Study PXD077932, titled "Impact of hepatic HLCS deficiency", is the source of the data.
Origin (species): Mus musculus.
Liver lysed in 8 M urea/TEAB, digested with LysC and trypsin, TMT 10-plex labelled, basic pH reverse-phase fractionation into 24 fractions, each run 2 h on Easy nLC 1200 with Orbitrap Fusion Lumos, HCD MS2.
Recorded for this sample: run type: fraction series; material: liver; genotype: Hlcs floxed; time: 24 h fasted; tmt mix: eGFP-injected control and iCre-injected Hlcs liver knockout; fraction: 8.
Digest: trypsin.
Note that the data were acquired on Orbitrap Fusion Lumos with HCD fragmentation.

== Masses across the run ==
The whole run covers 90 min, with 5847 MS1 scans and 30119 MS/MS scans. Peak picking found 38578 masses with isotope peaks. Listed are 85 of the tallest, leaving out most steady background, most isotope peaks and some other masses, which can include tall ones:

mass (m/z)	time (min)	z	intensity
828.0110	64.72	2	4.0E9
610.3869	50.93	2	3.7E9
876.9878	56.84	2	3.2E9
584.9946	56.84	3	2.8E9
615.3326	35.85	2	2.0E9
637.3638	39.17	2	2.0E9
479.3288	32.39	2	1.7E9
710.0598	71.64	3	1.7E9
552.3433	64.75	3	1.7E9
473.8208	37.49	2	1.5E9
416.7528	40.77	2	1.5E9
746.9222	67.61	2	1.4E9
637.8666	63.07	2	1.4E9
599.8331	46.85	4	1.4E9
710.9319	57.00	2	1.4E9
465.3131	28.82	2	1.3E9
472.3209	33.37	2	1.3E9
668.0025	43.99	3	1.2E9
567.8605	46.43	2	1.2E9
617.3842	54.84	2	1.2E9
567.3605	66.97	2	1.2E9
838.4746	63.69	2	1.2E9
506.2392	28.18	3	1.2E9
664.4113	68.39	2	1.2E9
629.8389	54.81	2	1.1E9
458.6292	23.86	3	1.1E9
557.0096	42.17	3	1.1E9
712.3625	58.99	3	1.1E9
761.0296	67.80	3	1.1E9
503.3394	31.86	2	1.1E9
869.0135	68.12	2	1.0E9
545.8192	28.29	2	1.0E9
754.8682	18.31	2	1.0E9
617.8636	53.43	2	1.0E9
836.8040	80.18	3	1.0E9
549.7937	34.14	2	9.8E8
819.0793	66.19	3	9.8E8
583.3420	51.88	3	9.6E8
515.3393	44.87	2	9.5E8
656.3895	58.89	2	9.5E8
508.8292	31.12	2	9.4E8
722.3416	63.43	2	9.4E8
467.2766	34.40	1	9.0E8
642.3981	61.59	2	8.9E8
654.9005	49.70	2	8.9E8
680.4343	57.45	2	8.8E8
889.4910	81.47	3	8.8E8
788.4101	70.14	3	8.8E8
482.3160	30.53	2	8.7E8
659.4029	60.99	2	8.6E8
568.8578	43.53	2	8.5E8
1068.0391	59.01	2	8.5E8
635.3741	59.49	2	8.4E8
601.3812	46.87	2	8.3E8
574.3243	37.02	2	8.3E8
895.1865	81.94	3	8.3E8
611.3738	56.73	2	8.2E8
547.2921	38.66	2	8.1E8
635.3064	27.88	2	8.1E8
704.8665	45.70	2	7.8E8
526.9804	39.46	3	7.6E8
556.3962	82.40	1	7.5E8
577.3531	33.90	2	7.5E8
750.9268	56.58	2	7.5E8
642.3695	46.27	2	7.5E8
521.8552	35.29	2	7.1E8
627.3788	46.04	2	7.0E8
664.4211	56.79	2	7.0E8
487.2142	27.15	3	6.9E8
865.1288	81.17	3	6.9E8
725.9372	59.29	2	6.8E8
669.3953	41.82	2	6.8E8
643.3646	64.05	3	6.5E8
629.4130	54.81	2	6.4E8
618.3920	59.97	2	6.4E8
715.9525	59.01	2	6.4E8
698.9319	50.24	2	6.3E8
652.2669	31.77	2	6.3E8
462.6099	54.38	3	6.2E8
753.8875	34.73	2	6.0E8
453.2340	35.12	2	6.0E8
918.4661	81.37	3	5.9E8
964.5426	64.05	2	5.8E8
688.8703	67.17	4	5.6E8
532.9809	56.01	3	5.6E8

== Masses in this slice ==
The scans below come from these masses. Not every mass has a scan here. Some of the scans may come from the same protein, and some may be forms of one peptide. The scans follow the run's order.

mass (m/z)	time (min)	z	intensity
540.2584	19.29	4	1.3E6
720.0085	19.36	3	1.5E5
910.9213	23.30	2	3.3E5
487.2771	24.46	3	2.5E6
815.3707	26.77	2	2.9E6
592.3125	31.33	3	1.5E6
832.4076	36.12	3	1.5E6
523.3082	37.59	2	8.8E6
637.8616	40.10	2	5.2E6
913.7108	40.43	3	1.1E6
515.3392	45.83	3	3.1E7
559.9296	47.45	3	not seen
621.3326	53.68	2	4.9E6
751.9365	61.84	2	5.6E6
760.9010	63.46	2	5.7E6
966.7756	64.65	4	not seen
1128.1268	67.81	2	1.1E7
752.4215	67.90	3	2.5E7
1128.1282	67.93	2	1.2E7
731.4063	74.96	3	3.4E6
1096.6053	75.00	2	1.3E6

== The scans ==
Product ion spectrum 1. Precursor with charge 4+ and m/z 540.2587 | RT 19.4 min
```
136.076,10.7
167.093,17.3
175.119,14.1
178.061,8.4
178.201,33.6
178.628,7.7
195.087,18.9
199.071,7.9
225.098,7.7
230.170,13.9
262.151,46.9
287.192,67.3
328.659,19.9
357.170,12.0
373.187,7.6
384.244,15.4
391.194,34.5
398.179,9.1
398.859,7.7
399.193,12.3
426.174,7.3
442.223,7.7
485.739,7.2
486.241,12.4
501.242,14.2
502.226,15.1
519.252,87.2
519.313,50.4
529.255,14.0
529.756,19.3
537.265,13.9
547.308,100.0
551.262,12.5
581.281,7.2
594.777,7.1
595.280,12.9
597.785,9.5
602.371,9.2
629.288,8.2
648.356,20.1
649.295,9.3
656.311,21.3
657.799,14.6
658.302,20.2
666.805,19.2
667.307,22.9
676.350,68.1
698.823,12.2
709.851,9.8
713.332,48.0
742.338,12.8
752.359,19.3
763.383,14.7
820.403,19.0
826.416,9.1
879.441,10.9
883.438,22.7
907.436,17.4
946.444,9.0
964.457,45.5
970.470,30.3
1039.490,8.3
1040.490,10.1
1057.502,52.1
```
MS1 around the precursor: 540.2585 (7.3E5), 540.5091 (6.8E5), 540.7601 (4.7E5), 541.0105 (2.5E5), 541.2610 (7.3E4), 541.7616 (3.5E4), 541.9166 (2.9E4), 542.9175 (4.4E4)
Suggested sequence: [+229.1629]-GPYESGSGHSSGLGHQESR, probability 99%
Protein: Hornerin (HRNR, Q86YZ3, Homo sapiens), a common contaminant
Fragment ions:
ion	m/z
Imm-Y	136.076
internal GH-CO	167.093
y1	175.119
internal GH	195.087
internal HS	225.098
whole tag	230.170
y2	262.151
b1	287.192
y5++	328.659
y6++	357.170
y3-H2O	373.187
b2	384.244
y3	391.194
y11+++	398.859
y8++	442.223
y9++	485.739
y4-H2O	501.242
y4-NH3	502.226
y4	519.252
a3	519.313
y10++	529.255
b3	547.308
b9++	551.262
b10++	594.777
y11++	597.785
b11-H2O++	629.288
a4	648.356
y5	656.311
b12-H2O++	657.799
b12-H2O++ isotope	658.302
b12++	666.805
b12++ isotope	667.307
b4	676.350
y6	713.332
b5	763.383
b6	820.403
y7	826.416
a7	879.441
y8	883.438
b7	907.436
b8-H2O	946.444
b8	964.457
y9	970.470
y10-H2O	1039.490
y10-H2O isotope	1040.490
y10	1057.502

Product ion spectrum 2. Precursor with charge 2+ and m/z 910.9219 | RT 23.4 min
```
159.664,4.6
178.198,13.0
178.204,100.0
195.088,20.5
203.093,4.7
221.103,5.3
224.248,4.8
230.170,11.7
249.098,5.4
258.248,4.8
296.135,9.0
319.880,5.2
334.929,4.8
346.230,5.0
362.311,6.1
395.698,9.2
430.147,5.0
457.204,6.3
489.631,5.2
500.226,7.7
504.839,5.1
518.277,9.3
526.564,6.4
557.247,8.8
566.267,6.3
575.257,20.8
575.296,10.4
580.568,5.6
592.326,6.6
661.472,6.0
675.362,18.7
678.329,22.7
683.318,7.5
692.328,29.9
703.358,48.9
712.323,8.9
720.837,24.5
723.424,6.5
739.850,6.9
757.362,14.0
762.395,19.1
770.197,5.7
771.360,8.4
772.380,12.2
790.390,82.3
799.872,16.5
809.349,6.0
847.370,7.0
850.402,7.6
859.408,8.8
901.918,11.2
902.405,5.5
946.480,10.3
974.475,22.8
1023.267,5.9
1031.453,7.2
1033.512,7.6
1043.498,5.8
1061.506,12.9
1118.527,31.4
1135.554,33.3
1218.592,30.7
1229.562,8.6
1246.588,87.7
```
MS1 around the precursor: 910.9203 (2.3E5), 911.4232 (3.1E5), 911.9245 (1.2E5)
Suggested sequence: [+229.1629]-GSGSGQSPSSGQHGTGFG, probability 99%
Protein: Hornerin (HRNR, Q86YZ3, Homo sapiens), a common contaminant
Fragment ions:
ion	m/z
internal HG	195.088
whole tag	230.170
internal HGT	296.135
a2	346.230
internal PSSGQ	457.204
b4	518.277
y6-H2O	557.247
y6	575.257
b5	575.296
a6	675.362
b13-H2O++	683.318
b13++	692.328
b6	703.358
b14-NH3++	712.323
b14++	720.837
a7	762.395
b15++	771.360
b7-H2O	772.380
b7	790.390
b16++	799.872
y9	847.370
p-H2O++	901.918
p-NH3++	902.405
a9	946.480
b9	974.475
y11	1031.453
a10	1033.512
b10-H2O	1043.498
b10	1061.506
b11	1118.527
a12	1218.592
b12-NH3	1229.562
b12	1246.588

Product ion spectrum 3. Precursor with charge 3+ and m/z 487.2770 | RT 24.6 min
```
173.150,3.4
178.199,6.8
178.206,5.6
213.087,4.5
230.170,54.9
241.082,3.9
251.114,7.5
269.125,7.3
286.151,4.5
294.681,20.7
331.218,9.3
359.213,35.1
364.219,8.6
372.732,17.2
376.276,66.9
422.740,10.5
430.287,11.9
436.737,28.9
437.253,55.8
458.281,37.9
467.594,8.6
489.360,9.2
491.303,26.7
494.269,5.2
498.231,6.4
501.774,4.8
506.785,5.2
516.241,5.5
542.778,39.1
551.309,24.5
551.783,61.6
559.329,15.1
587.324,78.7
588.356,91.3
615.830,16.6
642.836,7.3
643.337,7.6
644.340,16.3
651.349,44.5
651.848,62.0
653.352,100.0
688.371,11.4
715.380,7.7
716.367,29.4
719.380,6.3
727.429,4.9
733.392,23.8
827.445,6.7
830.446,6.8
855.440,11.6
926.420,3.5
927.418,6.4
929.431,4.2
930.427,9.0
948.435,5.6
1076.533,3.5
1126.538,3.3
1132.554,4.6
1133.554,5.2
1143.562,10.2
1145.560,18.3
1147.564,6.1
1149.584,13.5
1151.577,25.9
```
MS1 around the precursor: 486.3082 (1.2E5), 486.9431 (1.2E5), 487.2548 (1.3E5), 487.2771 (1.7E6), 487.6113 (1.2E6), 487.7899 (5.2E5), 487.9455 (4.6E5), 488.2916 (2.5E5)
Suggested sequence: [+229.1629]-EVEERPDK[+229.1629], probability 99%
Protein: Leucine-rich repeat flightless-interacting protein 1 (Lrrfip1, Q3UZ39)
Fragment ions:
ion	m/z
internal PD	213.087
whole tag	230.170
internal ER	286.151
y3++	294.681
a1	331.218
b1	359.213
y4-NH3++	364.219
y4++	372.732
y1	376.276
a2	430.287
b5++	436.737
y5++	437.253
b2	458.281
y2	491.303
internal ERPD	498.231
y6++	501.774
b7++	542.778
y7++	551.309
a3	559.329
b3	587.324
y3	588.356
a4	688.371
b4	716.367
y4-NH3	727.429
b5-NH3	855.440

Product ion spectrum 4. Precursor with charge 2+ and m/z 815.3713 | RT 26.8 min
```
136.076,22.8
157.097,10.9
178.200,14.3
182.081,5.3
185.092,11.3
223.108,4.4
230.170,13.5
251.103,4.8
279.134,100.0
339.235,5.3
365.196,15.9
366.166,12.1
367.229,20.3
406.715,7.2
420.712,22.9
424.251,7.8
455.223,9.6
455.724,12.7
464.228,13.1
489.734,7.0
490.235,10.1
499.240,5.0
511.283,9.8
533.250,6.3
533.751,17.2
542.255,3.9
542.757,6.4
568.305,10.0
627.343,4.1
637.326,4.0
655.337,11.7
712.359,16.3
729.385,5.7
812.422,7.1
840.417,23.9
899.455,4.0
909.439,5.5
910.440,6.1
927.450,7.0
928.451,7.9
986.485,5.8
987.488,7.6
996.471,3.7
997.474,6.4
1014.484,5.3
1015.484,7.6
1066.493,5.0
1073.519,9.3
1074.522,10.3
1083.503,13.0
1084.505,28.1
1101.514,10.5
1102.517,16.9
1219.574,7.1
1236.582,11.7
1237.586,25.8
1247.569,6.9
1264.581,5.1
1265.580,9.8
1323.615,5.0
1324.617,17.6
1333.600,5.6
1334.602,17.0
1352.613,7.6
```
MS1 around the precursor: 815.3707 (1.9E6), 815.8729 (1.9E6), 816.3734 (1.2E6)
Suggested sequence: [+229.1629]-HGSGSGQSSSYSPY, probability 99%
Protein: Hornerin (HRNR, Q86YZ3, Homo sapiens), a common contaminant
Fragment ions:
ion	m/z
Imm-Y	136.076
internal SP-CO	157.097
y1	182.081
internal SP	185.092
internal SY-CO	223.108
whole tag	230.170
internal SY	251.103
y2	279.134
a1	339.235
y3	366.166
b1	367.229
b7++	420.712
b2	424.251
b8-H2O++	455.223
b8++	464.228
b3	511.283
b10-H2O++	542.255
b4	568.305
a5	627.343
b5-H2O	637.326
b5	655.337
b6	712.359
a7	812.422
b7	840.417
a8	899.455
b8-H2O	909.439
b8-H2O isotope	910.440
b8	927.450
b8 isotope	928.451
a9	986.485
b9-H2O	996.471
b9	1014.484
a10	1073.519
a10 isotope	1074.522
b10-H2O	1083.503
b10	1101.514
a11	1236.582
b11	1264.581
b12-H2O	1333.600

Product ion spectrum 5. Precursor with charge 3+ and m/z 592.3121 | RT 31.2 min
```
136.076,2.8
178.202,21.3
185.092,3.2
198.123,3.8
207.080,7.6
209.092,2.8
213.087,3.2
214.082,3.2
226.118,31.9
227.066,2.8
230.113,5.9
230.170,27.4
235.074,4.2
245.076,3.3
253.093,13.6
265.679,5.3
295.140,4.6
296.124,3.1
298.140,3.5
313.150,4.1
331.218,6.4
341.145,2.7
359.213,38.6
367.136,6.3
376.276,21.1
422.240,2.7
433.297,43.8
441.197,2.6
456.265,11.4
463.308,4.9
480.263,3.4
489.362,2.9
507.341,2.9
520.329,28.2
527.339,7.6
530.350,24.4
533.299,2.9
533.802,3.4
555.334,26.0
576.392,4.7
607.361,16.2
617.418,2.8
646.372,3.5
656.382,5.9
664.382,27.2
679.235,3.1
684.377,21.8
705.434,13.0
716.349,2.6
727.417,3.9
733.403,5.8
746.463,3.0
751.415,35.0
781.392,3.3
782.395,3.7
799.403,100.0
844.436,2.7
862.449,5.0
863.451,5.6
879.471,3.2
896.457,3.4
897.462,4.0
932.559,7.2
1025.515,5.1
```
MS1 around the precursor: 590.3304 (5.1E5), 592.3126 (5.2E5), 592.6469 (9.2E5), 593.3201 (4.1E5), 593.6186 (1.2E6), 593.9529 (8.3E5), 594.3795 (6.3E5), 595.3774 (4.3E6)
Suggested sequence: [+229.1629]-EPVEDPQSGSSGK[+229.1629], probability 99%
Protein: Leucine-rich repeat flightless-interacting protein 1 (Lrrfip1, Q3UZ39)
Fragment ions:
ion	m/z
internal DP-CO	185.092
internal PQ-CO	198.123
internal DP	213.087
internal PQ	226.118
internal ED-H2O	227.066
whole tag	230.170
internal ED	245.076
internal PQS-H2O	295.140
internal PQS	313.150
a1	331.218
internal DPQ	341.145
b1	359.213
y1	376.276
y2	433.297
internal PVED	441.197
b2	456.265
y3	520.329
a3	527.339
b3	555.334
y4	607.361
y5-H2O	646.372
a4	656.382
y5	664.382
b4	684.377
y6-H2O	733.403
y6	751.415
b5-H2O	781.392
b5	799.403
y7-NH3	862.449
y7	879.471
b6	896.457

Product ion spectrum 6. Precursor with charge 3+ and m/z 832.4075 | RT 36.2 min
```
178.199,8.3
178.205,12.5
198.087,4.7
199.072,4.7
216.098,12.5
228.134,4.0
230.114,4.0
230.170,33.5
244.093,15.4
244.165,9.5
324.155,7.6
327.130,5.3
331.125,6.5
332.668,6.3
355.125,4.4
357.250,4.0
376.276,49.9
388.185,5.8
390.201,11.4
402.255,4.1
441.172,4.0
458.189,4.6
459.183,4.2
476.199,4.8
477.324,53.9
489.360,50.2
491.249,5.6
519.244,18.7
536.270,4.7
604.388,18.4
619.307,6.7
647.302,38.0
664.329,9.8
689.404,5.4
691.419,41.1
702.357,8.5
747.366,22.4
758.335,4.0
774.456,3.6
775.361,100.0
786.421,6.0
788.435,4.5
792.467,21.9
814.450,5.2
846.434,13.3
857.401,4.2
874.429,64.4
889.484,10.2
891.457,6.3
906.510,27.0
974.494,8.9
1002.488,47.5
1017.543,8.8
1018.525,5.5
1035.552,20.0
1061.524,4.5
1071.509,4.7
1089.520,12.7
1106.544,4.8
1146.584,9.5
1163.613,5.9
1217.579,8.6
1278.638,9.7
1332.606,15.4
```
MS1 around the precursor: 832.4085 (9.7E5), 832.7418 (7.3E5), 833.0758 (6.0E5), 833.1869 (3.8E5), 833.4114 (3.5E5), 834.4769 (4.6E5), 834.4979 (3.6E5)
Suggested sequence: [+229.1629]-C[+57.0215]EQQVQSQDQENTSDLK[+229.1629], probability 99%
Protein: Leucine-rich repeat flightless-interacting protein 1 (Lrrfip1, Q3UZ39)
Fragment ions:
ion	m/z
internal QS-H2O	198.087
internal QS	216.098
internal QV	228.134
whole tag	230.170
internal QD	244.093
internal SQD	331.125
y1	376.276
b1	390.201
internal QSQD	459.183
y2	489.360
a2	491.249
b2	519.244
y3	604.388
a3	619.307
b3	647.302
y4	691.419
y11++	747.366
b4-NH3	758.335
y5-H2O	774.456
b4	775.361
y5	792.467
a5	846.434
b5-NH3	857.401
b5	874.429
y6-NH3	889.484
y6	906.510
a6	974.494
b6	1002.488
y7-H2O	1017.543
y7-NH3	1018.525
y7	1035.552
a7	1061.524
b7-H2O	1071.509
b7	1089.520
y8-NH3	1146.584
y8	1163.613
b8	1217.579
y9	1278.638
b9	1332.606

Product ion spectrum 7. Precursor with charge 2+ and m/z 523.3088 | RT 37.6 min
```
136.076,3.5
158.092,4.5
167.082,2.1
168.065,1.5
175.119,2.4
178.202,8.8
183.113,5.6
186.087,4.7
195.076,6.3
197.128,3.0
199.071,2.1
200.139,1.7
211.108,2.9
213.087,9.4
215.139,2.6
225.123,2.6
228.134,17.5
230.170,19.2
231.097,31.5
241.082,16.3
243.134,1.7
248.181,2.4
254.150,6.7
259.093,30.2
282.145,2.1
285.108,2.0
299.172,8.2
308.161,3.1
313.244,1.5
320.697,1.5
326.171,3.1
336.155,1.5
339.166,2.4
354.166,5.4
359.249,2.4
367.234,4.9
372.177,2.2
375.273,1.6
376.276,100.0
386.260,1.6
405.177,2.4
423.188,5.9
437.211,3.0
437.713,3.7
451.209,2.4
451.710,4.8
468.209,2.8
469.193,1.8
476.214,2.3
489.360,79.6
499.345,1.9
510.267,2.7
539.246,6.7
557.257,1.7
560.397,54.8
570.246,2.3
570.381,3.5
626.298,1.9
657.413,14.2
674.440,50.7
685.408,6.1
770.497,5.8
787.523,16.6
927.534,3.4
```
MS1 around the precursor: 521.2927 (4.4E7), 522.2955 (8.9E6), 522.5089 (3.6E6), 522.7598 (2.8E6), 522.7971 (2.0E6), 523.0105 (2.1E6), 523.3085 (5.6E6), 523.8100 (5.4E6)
Suggested sequence: EELNALK[+229.1629], probability 98%
Protein: Leucine-rich repeat flightless-interacting protein 1 (Lrrfip1, Q3UZ39)
Fragment ions:
ion	m/z
internal NA-CO	158.092
internal NA	186.087
internal LN-CO	200.139
internal EL-CO	215.139
internal EL-H2O	225.123
internal LN	228.134
whole tag	230.170
a2	231.097
b2-H2O	241.082
internal EL	243.134
b2	259.093
internal LNA	299.172
b3-H2O	354.166
y1-NH3	359.249
b3	372.177
y1	376.276
b4-H2O	468.209
b4-NH3	469.193
y2	489.360
b5-H2O	539.246
b5	557.257
y3	560.397
y4-NH3	657.413
y4	674.440
y5-NH3	770.497
y5	787.523

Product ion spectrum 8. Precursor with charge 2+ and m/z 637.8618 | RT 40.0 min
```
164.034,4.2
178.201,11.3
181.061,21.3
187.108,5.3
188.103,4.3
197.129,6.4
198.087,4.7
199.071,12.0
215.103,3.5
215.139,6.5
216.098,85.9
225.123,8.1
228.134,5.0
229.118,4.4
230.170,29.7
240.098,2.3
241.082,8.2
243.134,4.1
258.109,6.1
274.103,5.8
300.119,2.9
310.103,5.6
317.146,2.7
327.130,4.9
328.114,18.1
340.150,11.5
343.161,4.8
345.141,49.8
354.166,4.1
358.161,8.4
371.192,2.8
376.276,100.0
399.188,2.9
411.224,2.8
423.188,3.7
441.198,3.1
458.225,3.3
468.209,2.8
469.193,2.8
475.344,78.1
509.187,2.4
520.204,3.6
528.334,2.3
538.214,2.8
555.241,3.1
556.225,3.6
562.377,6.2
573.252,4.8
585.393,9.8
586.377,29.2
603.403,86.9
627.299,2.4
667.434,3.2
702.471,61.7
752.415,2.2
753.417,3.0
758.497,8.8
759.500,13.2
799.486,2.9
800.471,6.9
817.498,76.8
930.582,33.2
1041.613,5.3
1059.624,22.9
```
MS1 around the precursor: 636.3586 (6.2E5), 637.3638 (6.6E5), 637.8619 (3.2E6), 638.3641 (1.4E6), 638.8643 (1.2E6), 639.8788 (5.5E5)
Suggested sequence: SQELDVQVK[+229.1629], probability 99%
Protein: Extended synaptotagmin-1 (Esyt1, Q3U7R1)
Fragment ions:
ion	m/z
internal DV-CO	187.108
a2	188.103
b2-H2O	198.087
b2-NH3	199.071
internal DV	215.103
internal EL-CO	215.139
b2	216.098
internal EL-H2O	225.123
internal VQ	228.134
internal LD	229.118
whole tag	230.170
internal QE-H2O	240.098
internal EL	243.134
internal QE	258.109
a3	317.146
b3-H2O	327.130
b3-NH3	328.114
internal ELD-H2O	340.150
internal DVQ	343.161
b3	345.141
internal ELD	358.161
internal QEL	371.192
y1	376.276
b4-NH3	441.198
b4	458.225
y2	475.344
b5-H2O	555.241
b5-NH3	556.225
b5	573.252
y3-H2O	585.393
y3-NH3	586.377
y3	603.403
y4	702.471
y5-H2O	799.486
y5-NH3	800.471
y5	817.498
y6	930.582
y7-H2O	1041.613
y7	1059.624

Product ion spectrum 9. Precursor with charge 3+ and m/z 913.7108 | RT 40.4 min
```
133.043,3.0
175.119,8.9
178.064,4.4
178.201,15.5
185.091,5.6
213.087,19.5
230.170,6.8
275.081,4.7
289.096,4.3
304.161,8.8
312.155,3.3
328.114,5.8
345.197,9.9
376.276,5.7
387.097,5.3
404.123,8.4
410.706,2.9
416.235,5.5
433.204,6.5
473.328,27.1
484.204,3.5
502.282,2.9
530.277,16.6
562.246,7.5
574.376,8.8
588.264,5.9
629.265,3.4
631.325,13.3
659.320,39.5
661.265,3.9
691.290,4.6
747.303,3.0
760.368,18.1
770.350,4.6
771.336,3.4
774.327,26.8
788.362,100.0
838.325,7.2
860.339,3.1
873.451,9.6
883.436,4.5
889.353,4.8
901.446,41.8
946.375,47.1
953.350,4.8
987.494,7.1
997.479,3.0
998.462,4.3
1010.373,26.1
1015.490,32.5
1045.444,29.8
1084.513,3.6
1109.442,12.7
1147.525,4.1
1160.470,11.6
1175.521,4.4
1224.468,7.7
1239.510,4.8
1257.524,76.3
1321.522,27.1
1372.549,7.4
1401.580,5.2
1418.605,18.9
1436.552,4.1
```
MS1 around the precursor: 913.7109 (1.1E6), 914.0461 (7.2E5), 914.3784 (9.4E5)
Suggested sequence: [+229.1629]-DANEELNC[+57.0215]QDPDVGDM[+15.9949]EEEER, probability 99%
Protein: Leucine-rich repeat flightless-interacting protein 1 (Lrrfip1, Q3UZ39)
Fragment ions:
ion	m/z
Imm-C(cam)	133.043
y1	175.119
internal DP-CO	185.091
internal DP	213.087
whole tag	230.170
internal NC[+57.0215]	275.081
internal C[+57.0215]Q	289.096
y2	304.161
internal PDV	312.155
internal DPD	328.114
b1	345.197
internal C[+57.0215]QD	404.123
b2	416.235
y3	433.204
internal PDVGD	484.204
a3	502.282
b3	530.277
y4	562.246
y11-CH4SO++	629.265
a4	631.325
b4	659.320
y11++	661.265
y5	691.290
a5	760.368
b5-H2O	770.350
b5-NH3	771.336
y6-CH4SO	774.327
b5	788.362
y6	838.325
a6	873.451
b6-H2O	883.436
y7-CH4SO	889.353
b6	901.446
y8-CH4SO	946.375
y7	953.350
a7	987.494
b7-H2O	997.479
b7-NH3	998.462
y8	1010.373
b7	1015.490
y9-CH4SO	1045.444
y9	1109.442
a8	1147.525
y10-CH4SO	1160.470
b8	1175.521
y10	1224.468
y11-CH4SO	1257.524
y11	1321.522
y12-CH4SO	1372.549
b10-NH3	1401.580
b10	1418.605
y12	1436.552

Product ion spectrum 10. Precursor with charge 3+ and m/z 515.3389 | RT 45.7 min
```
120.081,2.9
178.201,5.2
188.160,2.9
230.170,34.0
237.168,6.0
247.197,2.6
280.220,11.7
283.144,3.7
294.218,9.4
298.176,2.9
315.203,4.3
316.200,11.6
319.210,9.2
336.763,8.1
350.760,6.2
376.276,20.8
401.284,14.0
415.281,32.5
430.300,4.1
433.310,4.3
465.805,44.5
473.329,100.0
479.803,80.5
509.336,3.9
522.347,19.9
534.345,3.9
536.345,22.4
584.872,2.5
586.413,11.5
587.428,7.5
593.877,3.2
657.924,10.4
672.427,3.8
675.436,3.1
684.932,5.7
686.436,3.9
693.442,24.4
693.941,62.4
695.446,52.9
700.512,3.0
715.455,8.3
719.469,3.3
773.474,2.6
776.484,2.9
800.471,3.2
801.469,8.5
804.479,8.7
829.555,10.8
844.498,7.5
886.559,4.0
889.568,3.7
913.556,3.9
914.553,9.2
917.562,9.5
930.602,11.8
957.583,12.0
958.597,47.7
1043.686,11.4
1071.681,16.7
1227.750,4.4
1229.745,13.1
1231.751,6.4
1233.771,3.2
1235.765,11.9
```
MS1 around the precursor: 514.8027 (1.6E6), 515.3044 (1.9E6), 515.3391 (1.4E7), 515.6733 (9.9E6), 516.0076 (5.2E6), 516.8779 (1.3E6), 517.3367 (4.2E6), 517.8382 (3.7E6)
Suggested sequence: [+229.1629]-K[+229.1629]LEEIPK[+229.1629], probability 99%
Protein: 26S proteasome non-ATPase regulatory subunit 12 (Psmd12, Q9D8W5)
Fragment ions:
ion	m/z
whole tag	230.170
y2++	237.168
b1++	294.218
b2++	350.760
y1	376.276
b3++	415.281
y2	473.329
b4++	479.803
p-H2O+++	509.336
b5++	536.345
b6++	584.872
y3	586.413
b1	587.428
b2	700.512
y4	715.455
b3	829.555
y5	844.498
a4	930.602
y6	957.583
b4	958.597
a5	1043.686
b5	1071.681

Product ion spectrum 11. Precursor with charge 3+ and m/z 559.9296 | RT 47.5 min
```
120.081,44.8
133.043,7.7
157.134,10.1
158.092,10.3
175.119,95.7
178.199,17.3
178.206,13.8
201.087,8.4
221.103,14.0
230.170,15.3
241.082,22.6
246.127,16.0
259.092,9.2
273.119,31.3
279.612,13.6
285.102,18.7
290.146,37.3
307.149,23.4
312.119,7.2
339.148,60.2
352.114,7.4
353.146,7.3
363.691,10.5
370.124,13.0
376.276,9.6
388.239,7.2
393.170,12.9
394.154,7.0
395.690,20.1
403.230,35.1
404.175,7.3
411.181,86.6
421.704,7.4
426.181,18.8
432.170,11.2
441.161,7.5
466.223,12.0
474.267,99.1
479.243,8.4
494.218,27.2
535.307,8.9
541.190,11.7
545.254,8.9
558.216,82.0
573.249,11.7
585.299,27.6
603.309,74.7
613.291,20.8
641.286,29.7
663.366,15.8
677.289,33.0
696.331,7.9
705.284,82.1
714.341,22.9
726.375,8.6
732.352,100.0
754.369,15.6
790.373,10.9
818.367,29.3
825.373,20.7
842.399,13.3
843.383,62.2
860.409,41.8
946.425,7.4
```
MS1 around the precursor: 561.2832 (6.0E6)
Suggested sequence: C[+57.0215]LHM[+15.9949]FLQEEAIDR, probability 99%
Protein: Sorting nexin-12 (Snx12, O70493)
Fragment ions:
ion	m/z
Imm-F	120.081
a1	133.043
y1-NH3	158.092
y1	175.119
internal EA	201.087
internal EE-H2O	241.082
a2	246.127
internal EE	259.092
y2-NH3	273.119
b4++	279.612
internal HM[+15.9949]	285.102
y2	290.146
b5++	353.146
b3-H2O	393.170
y3	403.230
b3	411.181
y7-H2O++	421.704
internal HM[+15.9949]F	432.170
y4	474.267
b4-CH4SO	494.218
internal LHM[+15.9949]F	545.254
b4	558.216
y5-H2O	585.299
y5	603.309
b5-CH4SO	641.286
a5	677.289
b5	705.284
y6-H2O	714.341
y6	732.352
b6-CH4SO	754.369
a6	790.373
b6	818.367
y7-H2O	842.399
y7-NH3	843.383
y7	860.409
b7	946.425

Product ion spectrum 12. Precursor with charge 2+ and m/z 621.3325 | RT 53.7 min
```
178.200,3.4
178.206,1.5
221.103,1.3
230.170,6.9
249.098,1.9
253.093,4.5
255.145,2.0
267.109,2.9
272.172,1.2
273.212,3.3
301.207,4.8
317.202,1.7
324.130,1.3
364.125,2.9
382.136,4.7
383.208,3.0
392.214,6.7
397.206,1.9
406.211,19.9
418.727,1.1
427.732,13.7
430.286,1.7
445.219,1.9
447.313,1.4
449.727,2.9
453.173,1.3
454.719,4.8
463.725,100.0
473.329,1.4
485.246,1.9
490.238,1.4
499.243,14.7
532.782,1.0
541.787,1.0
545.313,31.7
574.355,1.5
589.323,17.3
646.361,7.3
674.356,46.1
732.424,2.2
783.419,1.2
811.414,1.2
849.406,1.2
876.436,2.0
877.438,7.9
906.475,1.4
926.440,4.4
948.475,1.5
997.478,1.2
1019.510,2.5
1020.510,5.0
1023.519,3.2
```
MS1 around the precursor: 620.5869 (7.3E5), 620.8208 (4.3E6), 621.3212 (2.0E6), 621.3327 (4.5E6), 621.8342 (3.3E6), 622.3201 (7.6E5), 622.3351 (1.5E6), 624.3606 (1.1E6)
Suggested sequence: [+229.1629]-SIDEHDAII, probability 98%
Protein: Porimin (Tmem123, Q91Z22)
Fragment ions:
ion	m/z
whole tag	230.170
internal EH-H2O	249.098
internal HD	253.093
internal EH	267.109
b1	317.202
internal HDA	324.130
internal DEH-H2O	364.125
internal DEH	382.136
b5-H2O++	397.206
b5++	406.211
b2	430.286
internal EHDA	453.173
b6-H2O++	454.719
b6++	463.725
b7-H2O++	490.238
b7++	499.243
b3	545.313
a4	646.361
b4	674.356
a5	783.419
b5	811.414
b6	926.440
b7	997.478

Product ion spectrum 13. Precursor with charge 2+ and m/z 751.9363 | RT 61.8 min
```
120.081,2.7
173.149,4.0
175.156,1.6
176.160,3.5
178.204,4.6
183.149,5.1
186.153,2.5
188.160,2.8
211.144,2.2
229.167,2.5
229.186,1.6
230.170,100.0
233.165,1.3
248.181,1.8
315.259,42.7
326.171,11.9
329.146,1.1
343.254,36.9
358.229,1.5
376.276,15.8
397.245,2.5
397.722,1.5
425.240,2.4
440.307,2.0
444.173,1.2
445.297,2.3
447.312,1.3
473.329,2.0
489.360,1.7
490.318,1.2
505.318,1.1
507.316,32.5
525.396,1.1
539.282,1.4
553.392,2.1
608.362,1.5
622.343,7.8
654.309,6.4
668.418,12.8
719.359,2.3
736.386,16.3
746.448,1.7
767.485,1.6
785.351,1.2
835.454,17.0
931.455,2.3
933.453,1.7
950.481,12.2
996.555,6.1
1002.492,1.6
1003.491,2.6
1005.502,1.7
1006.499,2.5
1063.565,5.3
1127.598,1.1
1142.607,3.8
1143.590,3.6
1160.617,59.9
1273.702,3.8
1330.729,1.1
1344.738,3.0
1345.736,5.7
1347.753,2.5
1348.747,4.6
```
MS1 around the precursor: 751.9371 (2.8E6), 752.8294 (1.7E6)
Suggested sequence: [+229.1629]-IPLDVNDMK[+229.1629], probability 99%
Protein: Cysteine desulfurase (Nfs1, Q9Z1J3)
Fragment ions:
ion	m/z
internal PL-CO	183.149
internal PL	211.144
whole tag	230.170
a1	315.259
internal PLD	326.171
internal DVN	329.146
b1	343.254
y1	376.276
internal PLDV	425.240
b2	440.307
internal DVND	444.173
y2	507.316
a3	525.396
internal PLDVN	539.282
b3	553.392
y3	622.343
internal PLDVND	654.309
b4	668.418
y4-NH3	719.359
y4	736.386
b5	767.485
y5	835.454
y6-NH3	933.453
y6	950.481
b7	996.555
y7	1063.565
b8	1127.598
y8-H2O	1142.607
y8-NH3	1143.590
y8	1160.617

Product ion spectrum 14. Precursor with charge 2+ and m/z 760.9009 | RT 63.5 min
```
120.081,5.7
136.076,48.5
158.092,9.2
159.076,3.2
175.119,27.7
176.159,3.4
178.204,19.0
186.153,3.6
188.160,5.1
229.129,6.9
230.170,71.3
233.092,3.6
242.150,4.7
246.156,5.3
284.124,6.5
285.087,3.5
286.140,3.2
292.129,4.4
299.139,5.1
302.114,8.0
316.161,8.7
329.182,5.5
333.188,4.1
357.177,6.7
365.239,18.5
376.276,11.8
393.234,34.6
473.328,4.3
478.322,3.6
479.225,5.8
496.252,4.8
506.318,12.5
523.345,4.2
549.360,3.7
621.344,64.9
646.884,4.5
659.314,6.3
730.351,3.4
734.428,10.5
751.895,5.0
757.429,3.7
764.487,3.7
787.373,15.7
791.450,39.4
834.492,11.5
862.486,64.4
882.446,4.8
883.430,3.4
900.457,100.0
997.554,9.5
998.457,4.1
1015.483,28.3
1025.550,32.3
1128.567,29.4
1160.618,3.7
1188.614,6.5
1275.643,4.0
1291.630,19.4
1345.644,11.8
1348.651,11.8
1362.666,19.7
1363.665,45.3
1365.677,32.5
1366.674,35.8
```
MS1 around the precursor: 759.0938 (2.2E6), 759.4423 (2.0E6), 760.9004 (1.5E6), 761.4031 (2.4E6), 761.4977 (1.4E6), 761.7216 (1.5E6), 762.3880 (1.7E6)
Suggested sequence: [+229.1629]-YLDLGAYYSAR, probability 99%
Protein: NADH dehydrogenase [ubiquinone] 1 beta subcomplex subunit 10 (Ndufb10, Q9DCS9)
Fragment ions:
ion	m/z
Imm-Y	136.076
y1-NH3	158.092
internal SA	159.076
y1	175.119
y2-NH3	229.129
whole tag	230.170
internal LGA	242.150
y2	246.156
internal DLG	286.140
internal GAY	292.129
y3-NH3	316.161
y3	333.188
internal DLGA	357.177
a1	365.239
b1	393.234
a2	478.322
y4-NH3	479.225
y4	496.252
b2	506.318
b3	621.344
y5	659.314
y6	730.351
b4	734.428
p-H2O++	751.895
y7	787.373
b5	791.450
a6	834.492
b6	862.486
y8-H2O	882.446
y8-NH3	883.430
y8	900.457
a7	997.554
y9-NH3	998.457
y9	1015.483
b7	1025.550
y10	1128.567
a8	1160.618
b8	1188.614
b9	1275.643

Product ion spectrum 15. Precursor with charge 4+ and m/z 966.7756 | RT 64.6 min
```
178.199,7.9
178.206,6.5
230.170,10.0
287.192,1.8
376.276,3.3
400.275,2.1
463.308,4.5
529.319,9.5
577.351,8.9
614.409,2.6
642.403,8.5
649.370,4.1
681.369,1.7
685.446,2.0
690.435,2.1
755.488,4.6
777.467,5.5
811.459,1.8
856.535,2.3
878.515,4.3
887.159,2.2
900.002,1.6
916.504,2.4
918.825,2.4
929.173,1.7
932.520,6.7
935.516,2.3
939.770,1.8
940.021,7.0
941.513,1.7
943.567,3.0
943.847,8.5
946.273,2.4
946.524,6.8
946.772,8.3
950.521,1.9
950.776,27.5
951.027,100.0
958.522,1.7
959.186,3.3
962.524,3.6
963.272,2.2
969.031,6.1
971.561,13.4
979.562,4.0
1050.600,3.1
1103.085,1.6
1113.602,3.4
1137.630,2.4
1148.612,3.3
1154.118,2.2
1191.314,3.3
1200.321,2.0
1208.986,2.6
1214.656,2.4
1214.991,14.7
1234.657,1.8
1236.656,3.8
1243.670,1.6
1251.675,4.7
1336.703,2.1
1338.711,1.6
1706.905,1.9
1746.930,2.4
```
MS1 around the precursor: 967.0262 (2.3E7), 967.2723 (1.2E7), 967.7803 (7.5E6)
Suggested sequence: [+229.1629]-GLEILTDM[+15.9949]SRPVQLSDRETLLNSATTSLNSK[+229.1629], probability 99%
Protein: T-complex protein 1 subunit delta (Cct4, P80315)
Fragment ions:
ion	m/z
whole tag	230.170
b1	287.192
y1	376.276
b2	400.275
y2	463.308
b3	529.319
y3	577.351
a4	614.409
b4	642.403
b10++	681.369
y4	690.435
b5	755.488
y5	777.467
b6	856.535
y6	878.515
y22+++	887.159
b14++	900.002
y15++	932.520
a7	943.567
p-CH4SO++++	950.776
p-CH4SO++++ isotope	951.027
b7	971.561
y7	979.562
y8	1050.600
y9	1137.630
y19++	1154.118
y10-NH3	1234.657
y21-NH3++	1243.670
y10	1251.675

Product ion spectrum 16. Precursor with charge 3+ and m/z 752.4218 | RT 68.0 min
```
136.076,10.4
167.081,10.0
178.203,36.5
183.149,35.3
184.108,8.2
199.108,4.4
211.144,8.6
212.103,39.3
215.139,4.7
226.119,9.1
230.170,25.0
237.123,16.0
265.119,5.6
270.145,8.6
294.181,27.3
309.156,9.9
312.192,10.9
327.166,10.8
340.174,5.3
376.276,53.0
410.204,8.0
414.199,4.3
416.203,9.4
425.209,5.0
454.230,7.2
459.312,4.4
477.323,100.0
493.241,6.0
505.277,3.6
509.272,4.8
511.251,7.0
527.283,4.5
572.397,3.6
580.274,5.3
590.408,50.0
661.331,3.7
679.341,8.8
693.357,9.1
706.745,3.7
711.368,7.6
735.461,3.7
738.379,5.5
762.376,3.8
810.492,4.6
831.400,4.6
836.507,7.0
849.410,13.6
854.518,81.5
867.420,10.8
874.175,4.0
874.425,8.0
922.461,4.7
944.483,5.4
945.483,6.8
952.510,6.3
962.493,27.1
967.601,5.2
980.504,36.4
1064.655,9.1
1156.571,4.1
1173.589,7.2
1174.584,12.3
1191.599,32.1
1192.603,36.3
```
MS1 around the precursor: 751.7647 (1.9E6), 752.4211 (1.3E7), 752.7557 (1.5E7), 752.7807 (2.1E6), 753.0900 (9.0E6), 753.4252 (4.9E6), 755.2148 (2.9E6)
Suggested sequence: TPAPSPQTSLPNPITYLTK[+229.1629], probability 99%
Protein: NADH dehydrogenase [ubiquinone] 1 beta subcomplex subunit 10 (Ndufb10, Q9DCS9)
Fragment ions:
ion	m/z
Imm-Y	136.076
internal LP-CO	183.149
internal PN-CO	184.108
b2	199.108
internal LP	211.144
internal PN	212.103
internal IT	215.139
internal PQ	226.119
whole tag	230.170
internal TY-CO	237.123
internal TY	265.119
b3	270.145
internal PIT-H2O	294.181
internal PNP	309.156
internal PIT	312.192
internal PQT	327.166
y1	376.276
internal PSPQ	410.204
internal SPQT	414.199
b5	454.230
y2-H2O	459.312
y2	477.323
internal PSPQT	511.251
internal PQTSL	527.283
y3-H2O	572.397
y3	590.408
b7-H2O	661.331
b7	679.341
y4-H2O	735.461
b8-H2O	762.376
y5-H2O	836.507
b9-H2O	849.410
y5	854.518
b9	867.420
a10	952.510
b10-H2O	962.493
y6	967.601
b10	980.504
y7	1064.655
b12-H2O	1173.589
b12-NH3	1174.584
b12	1191.599
b12 isotope	1192.603

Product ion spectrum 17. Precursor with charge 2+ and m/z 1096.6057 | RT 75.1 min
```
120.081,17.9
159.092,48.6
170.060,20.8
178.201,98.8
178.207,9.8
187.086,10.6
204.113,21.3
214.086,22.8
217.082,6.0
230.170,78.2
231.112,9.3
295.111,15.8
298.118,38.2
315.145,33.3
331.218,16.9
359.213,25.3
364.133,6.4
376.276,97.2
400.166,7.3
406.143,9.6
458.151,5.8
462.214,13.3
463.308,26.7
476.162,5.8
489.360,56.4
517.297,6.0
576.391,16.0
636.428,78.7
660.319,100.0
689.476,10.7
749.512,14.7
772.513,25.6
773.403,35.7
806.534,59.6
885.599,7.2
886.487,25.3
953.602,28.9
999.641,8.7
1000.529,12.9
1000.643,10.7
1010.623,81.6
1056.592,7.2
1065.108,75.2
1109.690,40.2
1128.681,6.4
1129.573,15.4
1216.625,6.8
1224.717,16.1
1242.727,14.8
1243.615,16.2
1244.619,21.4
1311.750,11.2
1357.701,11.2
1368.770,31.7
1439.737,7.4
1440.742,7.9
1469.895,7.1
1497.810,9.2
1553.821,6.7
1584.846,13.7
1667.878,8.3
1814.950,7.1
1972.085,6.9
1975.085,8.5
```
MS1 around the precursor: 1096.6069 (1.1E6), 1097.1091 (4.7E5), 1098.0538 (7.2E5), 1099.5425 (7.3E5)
Suggested sequence: [+229.1629]-EWDLLNENIM[+15.9949]LLSK[+229.1629], probability 99%
Protein: 26S proteasome non-ATPase regulatory subunit 12 (Psmd12, Q9D8W5)
Fragment ions:
ion	m/z
Imm-W	159.092
whole tag	230.170
a1	331.218
b1	359.213
y1	376.276
y2	463.308
a2	517.297
y3	576.391
b3	660.319
y4	689.476
y5-CH4SO	772.513
b4	773.403
y6-CH4SO	885.599
b5	886.487
y7-CH4SO	999.641
b6	1000.529
y7-CH4SO isotope	1000.643
y8-CH4SO	1128.681
b7	1129.573
y9-CH4SO	1242.727
b8	1243.615
b8 isotope	1244.619
b10-CH4SO	1439.737
b10-CH4SO isotope	1440.742

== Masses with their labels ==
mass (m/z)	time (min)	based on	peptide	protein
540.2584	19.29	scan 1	[+229.1629]-GPYESGSGHSSGLGHQESR	HRNR of Homo sapiens, a contaminant
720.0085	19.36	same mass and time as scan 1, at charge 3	[+229.1629]-GPYESGSGHSSGLGHQESR	HRNR of Homo sapiens, a contaminant
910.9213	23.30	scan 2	[+229.1629]-GSGSGQSPSSGQHGTGFG	HRNR of Homo sapiens, a contaminant
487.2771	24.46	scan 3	[+229.1629]-EVEERPDK[+229.1629]	Lrrfip1
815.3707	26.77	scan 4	[+229.1629]-HGSGSGQSSSYSPY	HRNR of Homo sapiens, a contaminant
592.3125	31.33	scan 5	[+229.1629]-EPVEDPQSGSSGK[+229.1629]	Lrrfip1
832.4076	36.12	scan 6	[+229.1629]-C[+57.0215]EQQVQSQDQENTSDLK[+229.1629]	Lrrfip1
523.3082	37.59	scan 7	EELNALK[+229.1629]	Lrrfip1
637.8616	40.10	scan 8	SQELDVQVK[+229.1629]	Esyt1
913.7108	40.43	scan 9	[+229.1629]-DANEELNC[+57.0215]QDPDVGDM[+15.9949]EEEER	Lrrfip1
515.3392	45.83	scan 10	[+229.1629]-K[+229.1629]LEEIPK[+229.1629]	Psmd12
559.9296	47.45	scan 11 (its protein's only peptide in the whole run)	C[+57.0215]LHM[+15.9949]FLQEEAIDR	Snx12 (rests on one peptide)
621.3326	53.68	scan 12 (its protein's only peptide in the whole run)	[+229.1629]-SIDEHDAII	Tmem123 (rests on one peptide)
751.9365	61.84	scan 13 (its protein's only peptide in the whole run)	[+229.1629]-IPLDVNDMK[+229.1629]	Nfs1 (rests on one peptide)
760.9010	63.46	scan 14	[+229.1629]-YLDLGAYYSAR	Ndufb10
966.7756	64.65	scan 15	[+229.1629]-GLEILTDM[+15.9949]SRPVQLSDRETLLNSATTSLNSK[+229.1629]	Cct4
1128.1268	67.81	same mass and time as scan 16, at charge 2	TPAPSPQTSLPNPITYLTK[+229.1629]	Ndufb10
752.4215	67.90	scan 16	TPAPSPQTSLPNPITYLTK[+229.1629]	Ndufb10
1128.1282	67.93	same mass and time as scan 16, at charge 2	TPAPSPQTSLPNPITYLTK[+229.1629]	Ndufb10
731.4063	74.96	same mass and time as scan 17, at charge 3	[+229.1629]-EWDLLNENIM[+15.9949]LLSK[+229.1629]	Psmd12
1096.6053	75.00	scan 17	[+229.1629]-EWDLLNENIM[+15.9949]LLSK[+229.1629]	Psmd12

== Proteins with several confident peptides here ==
- Scans 1, 2 and 4: 3 peptides of Hornerin (HRNR, Q86YZ3, Homo sapiens), a common contaminant. These scans cover residues 430-447, 572-590 and 1484-1497 of its 2850 residues.
- Scans 3, 5, 6, 7 and 9: 5 peptides of Leucine-rich repeat flightless-interacting protein 1 (Lrrfip1, Q3UZ39). These scans cover residues 51-58, 227-233, 311-327, 573-593 and 616-628 of its 729 residues.
- Scans 10 and 17: 2 peptides of 26S proteasome non-ATPase regulatory subunit 12 (Psmd12, Q9D8W5). These scans cover residues 79-92 and 295-301 of its 456 residues.
- Scans 14 and 16: 2 peptides of NADH dehydrogenase [ubiquinone] 1 beta subcomplex subunit 10 (Ndufb10, Q9DCS9). These scans cover residues 17-35 and 143-153 of its 176 residues.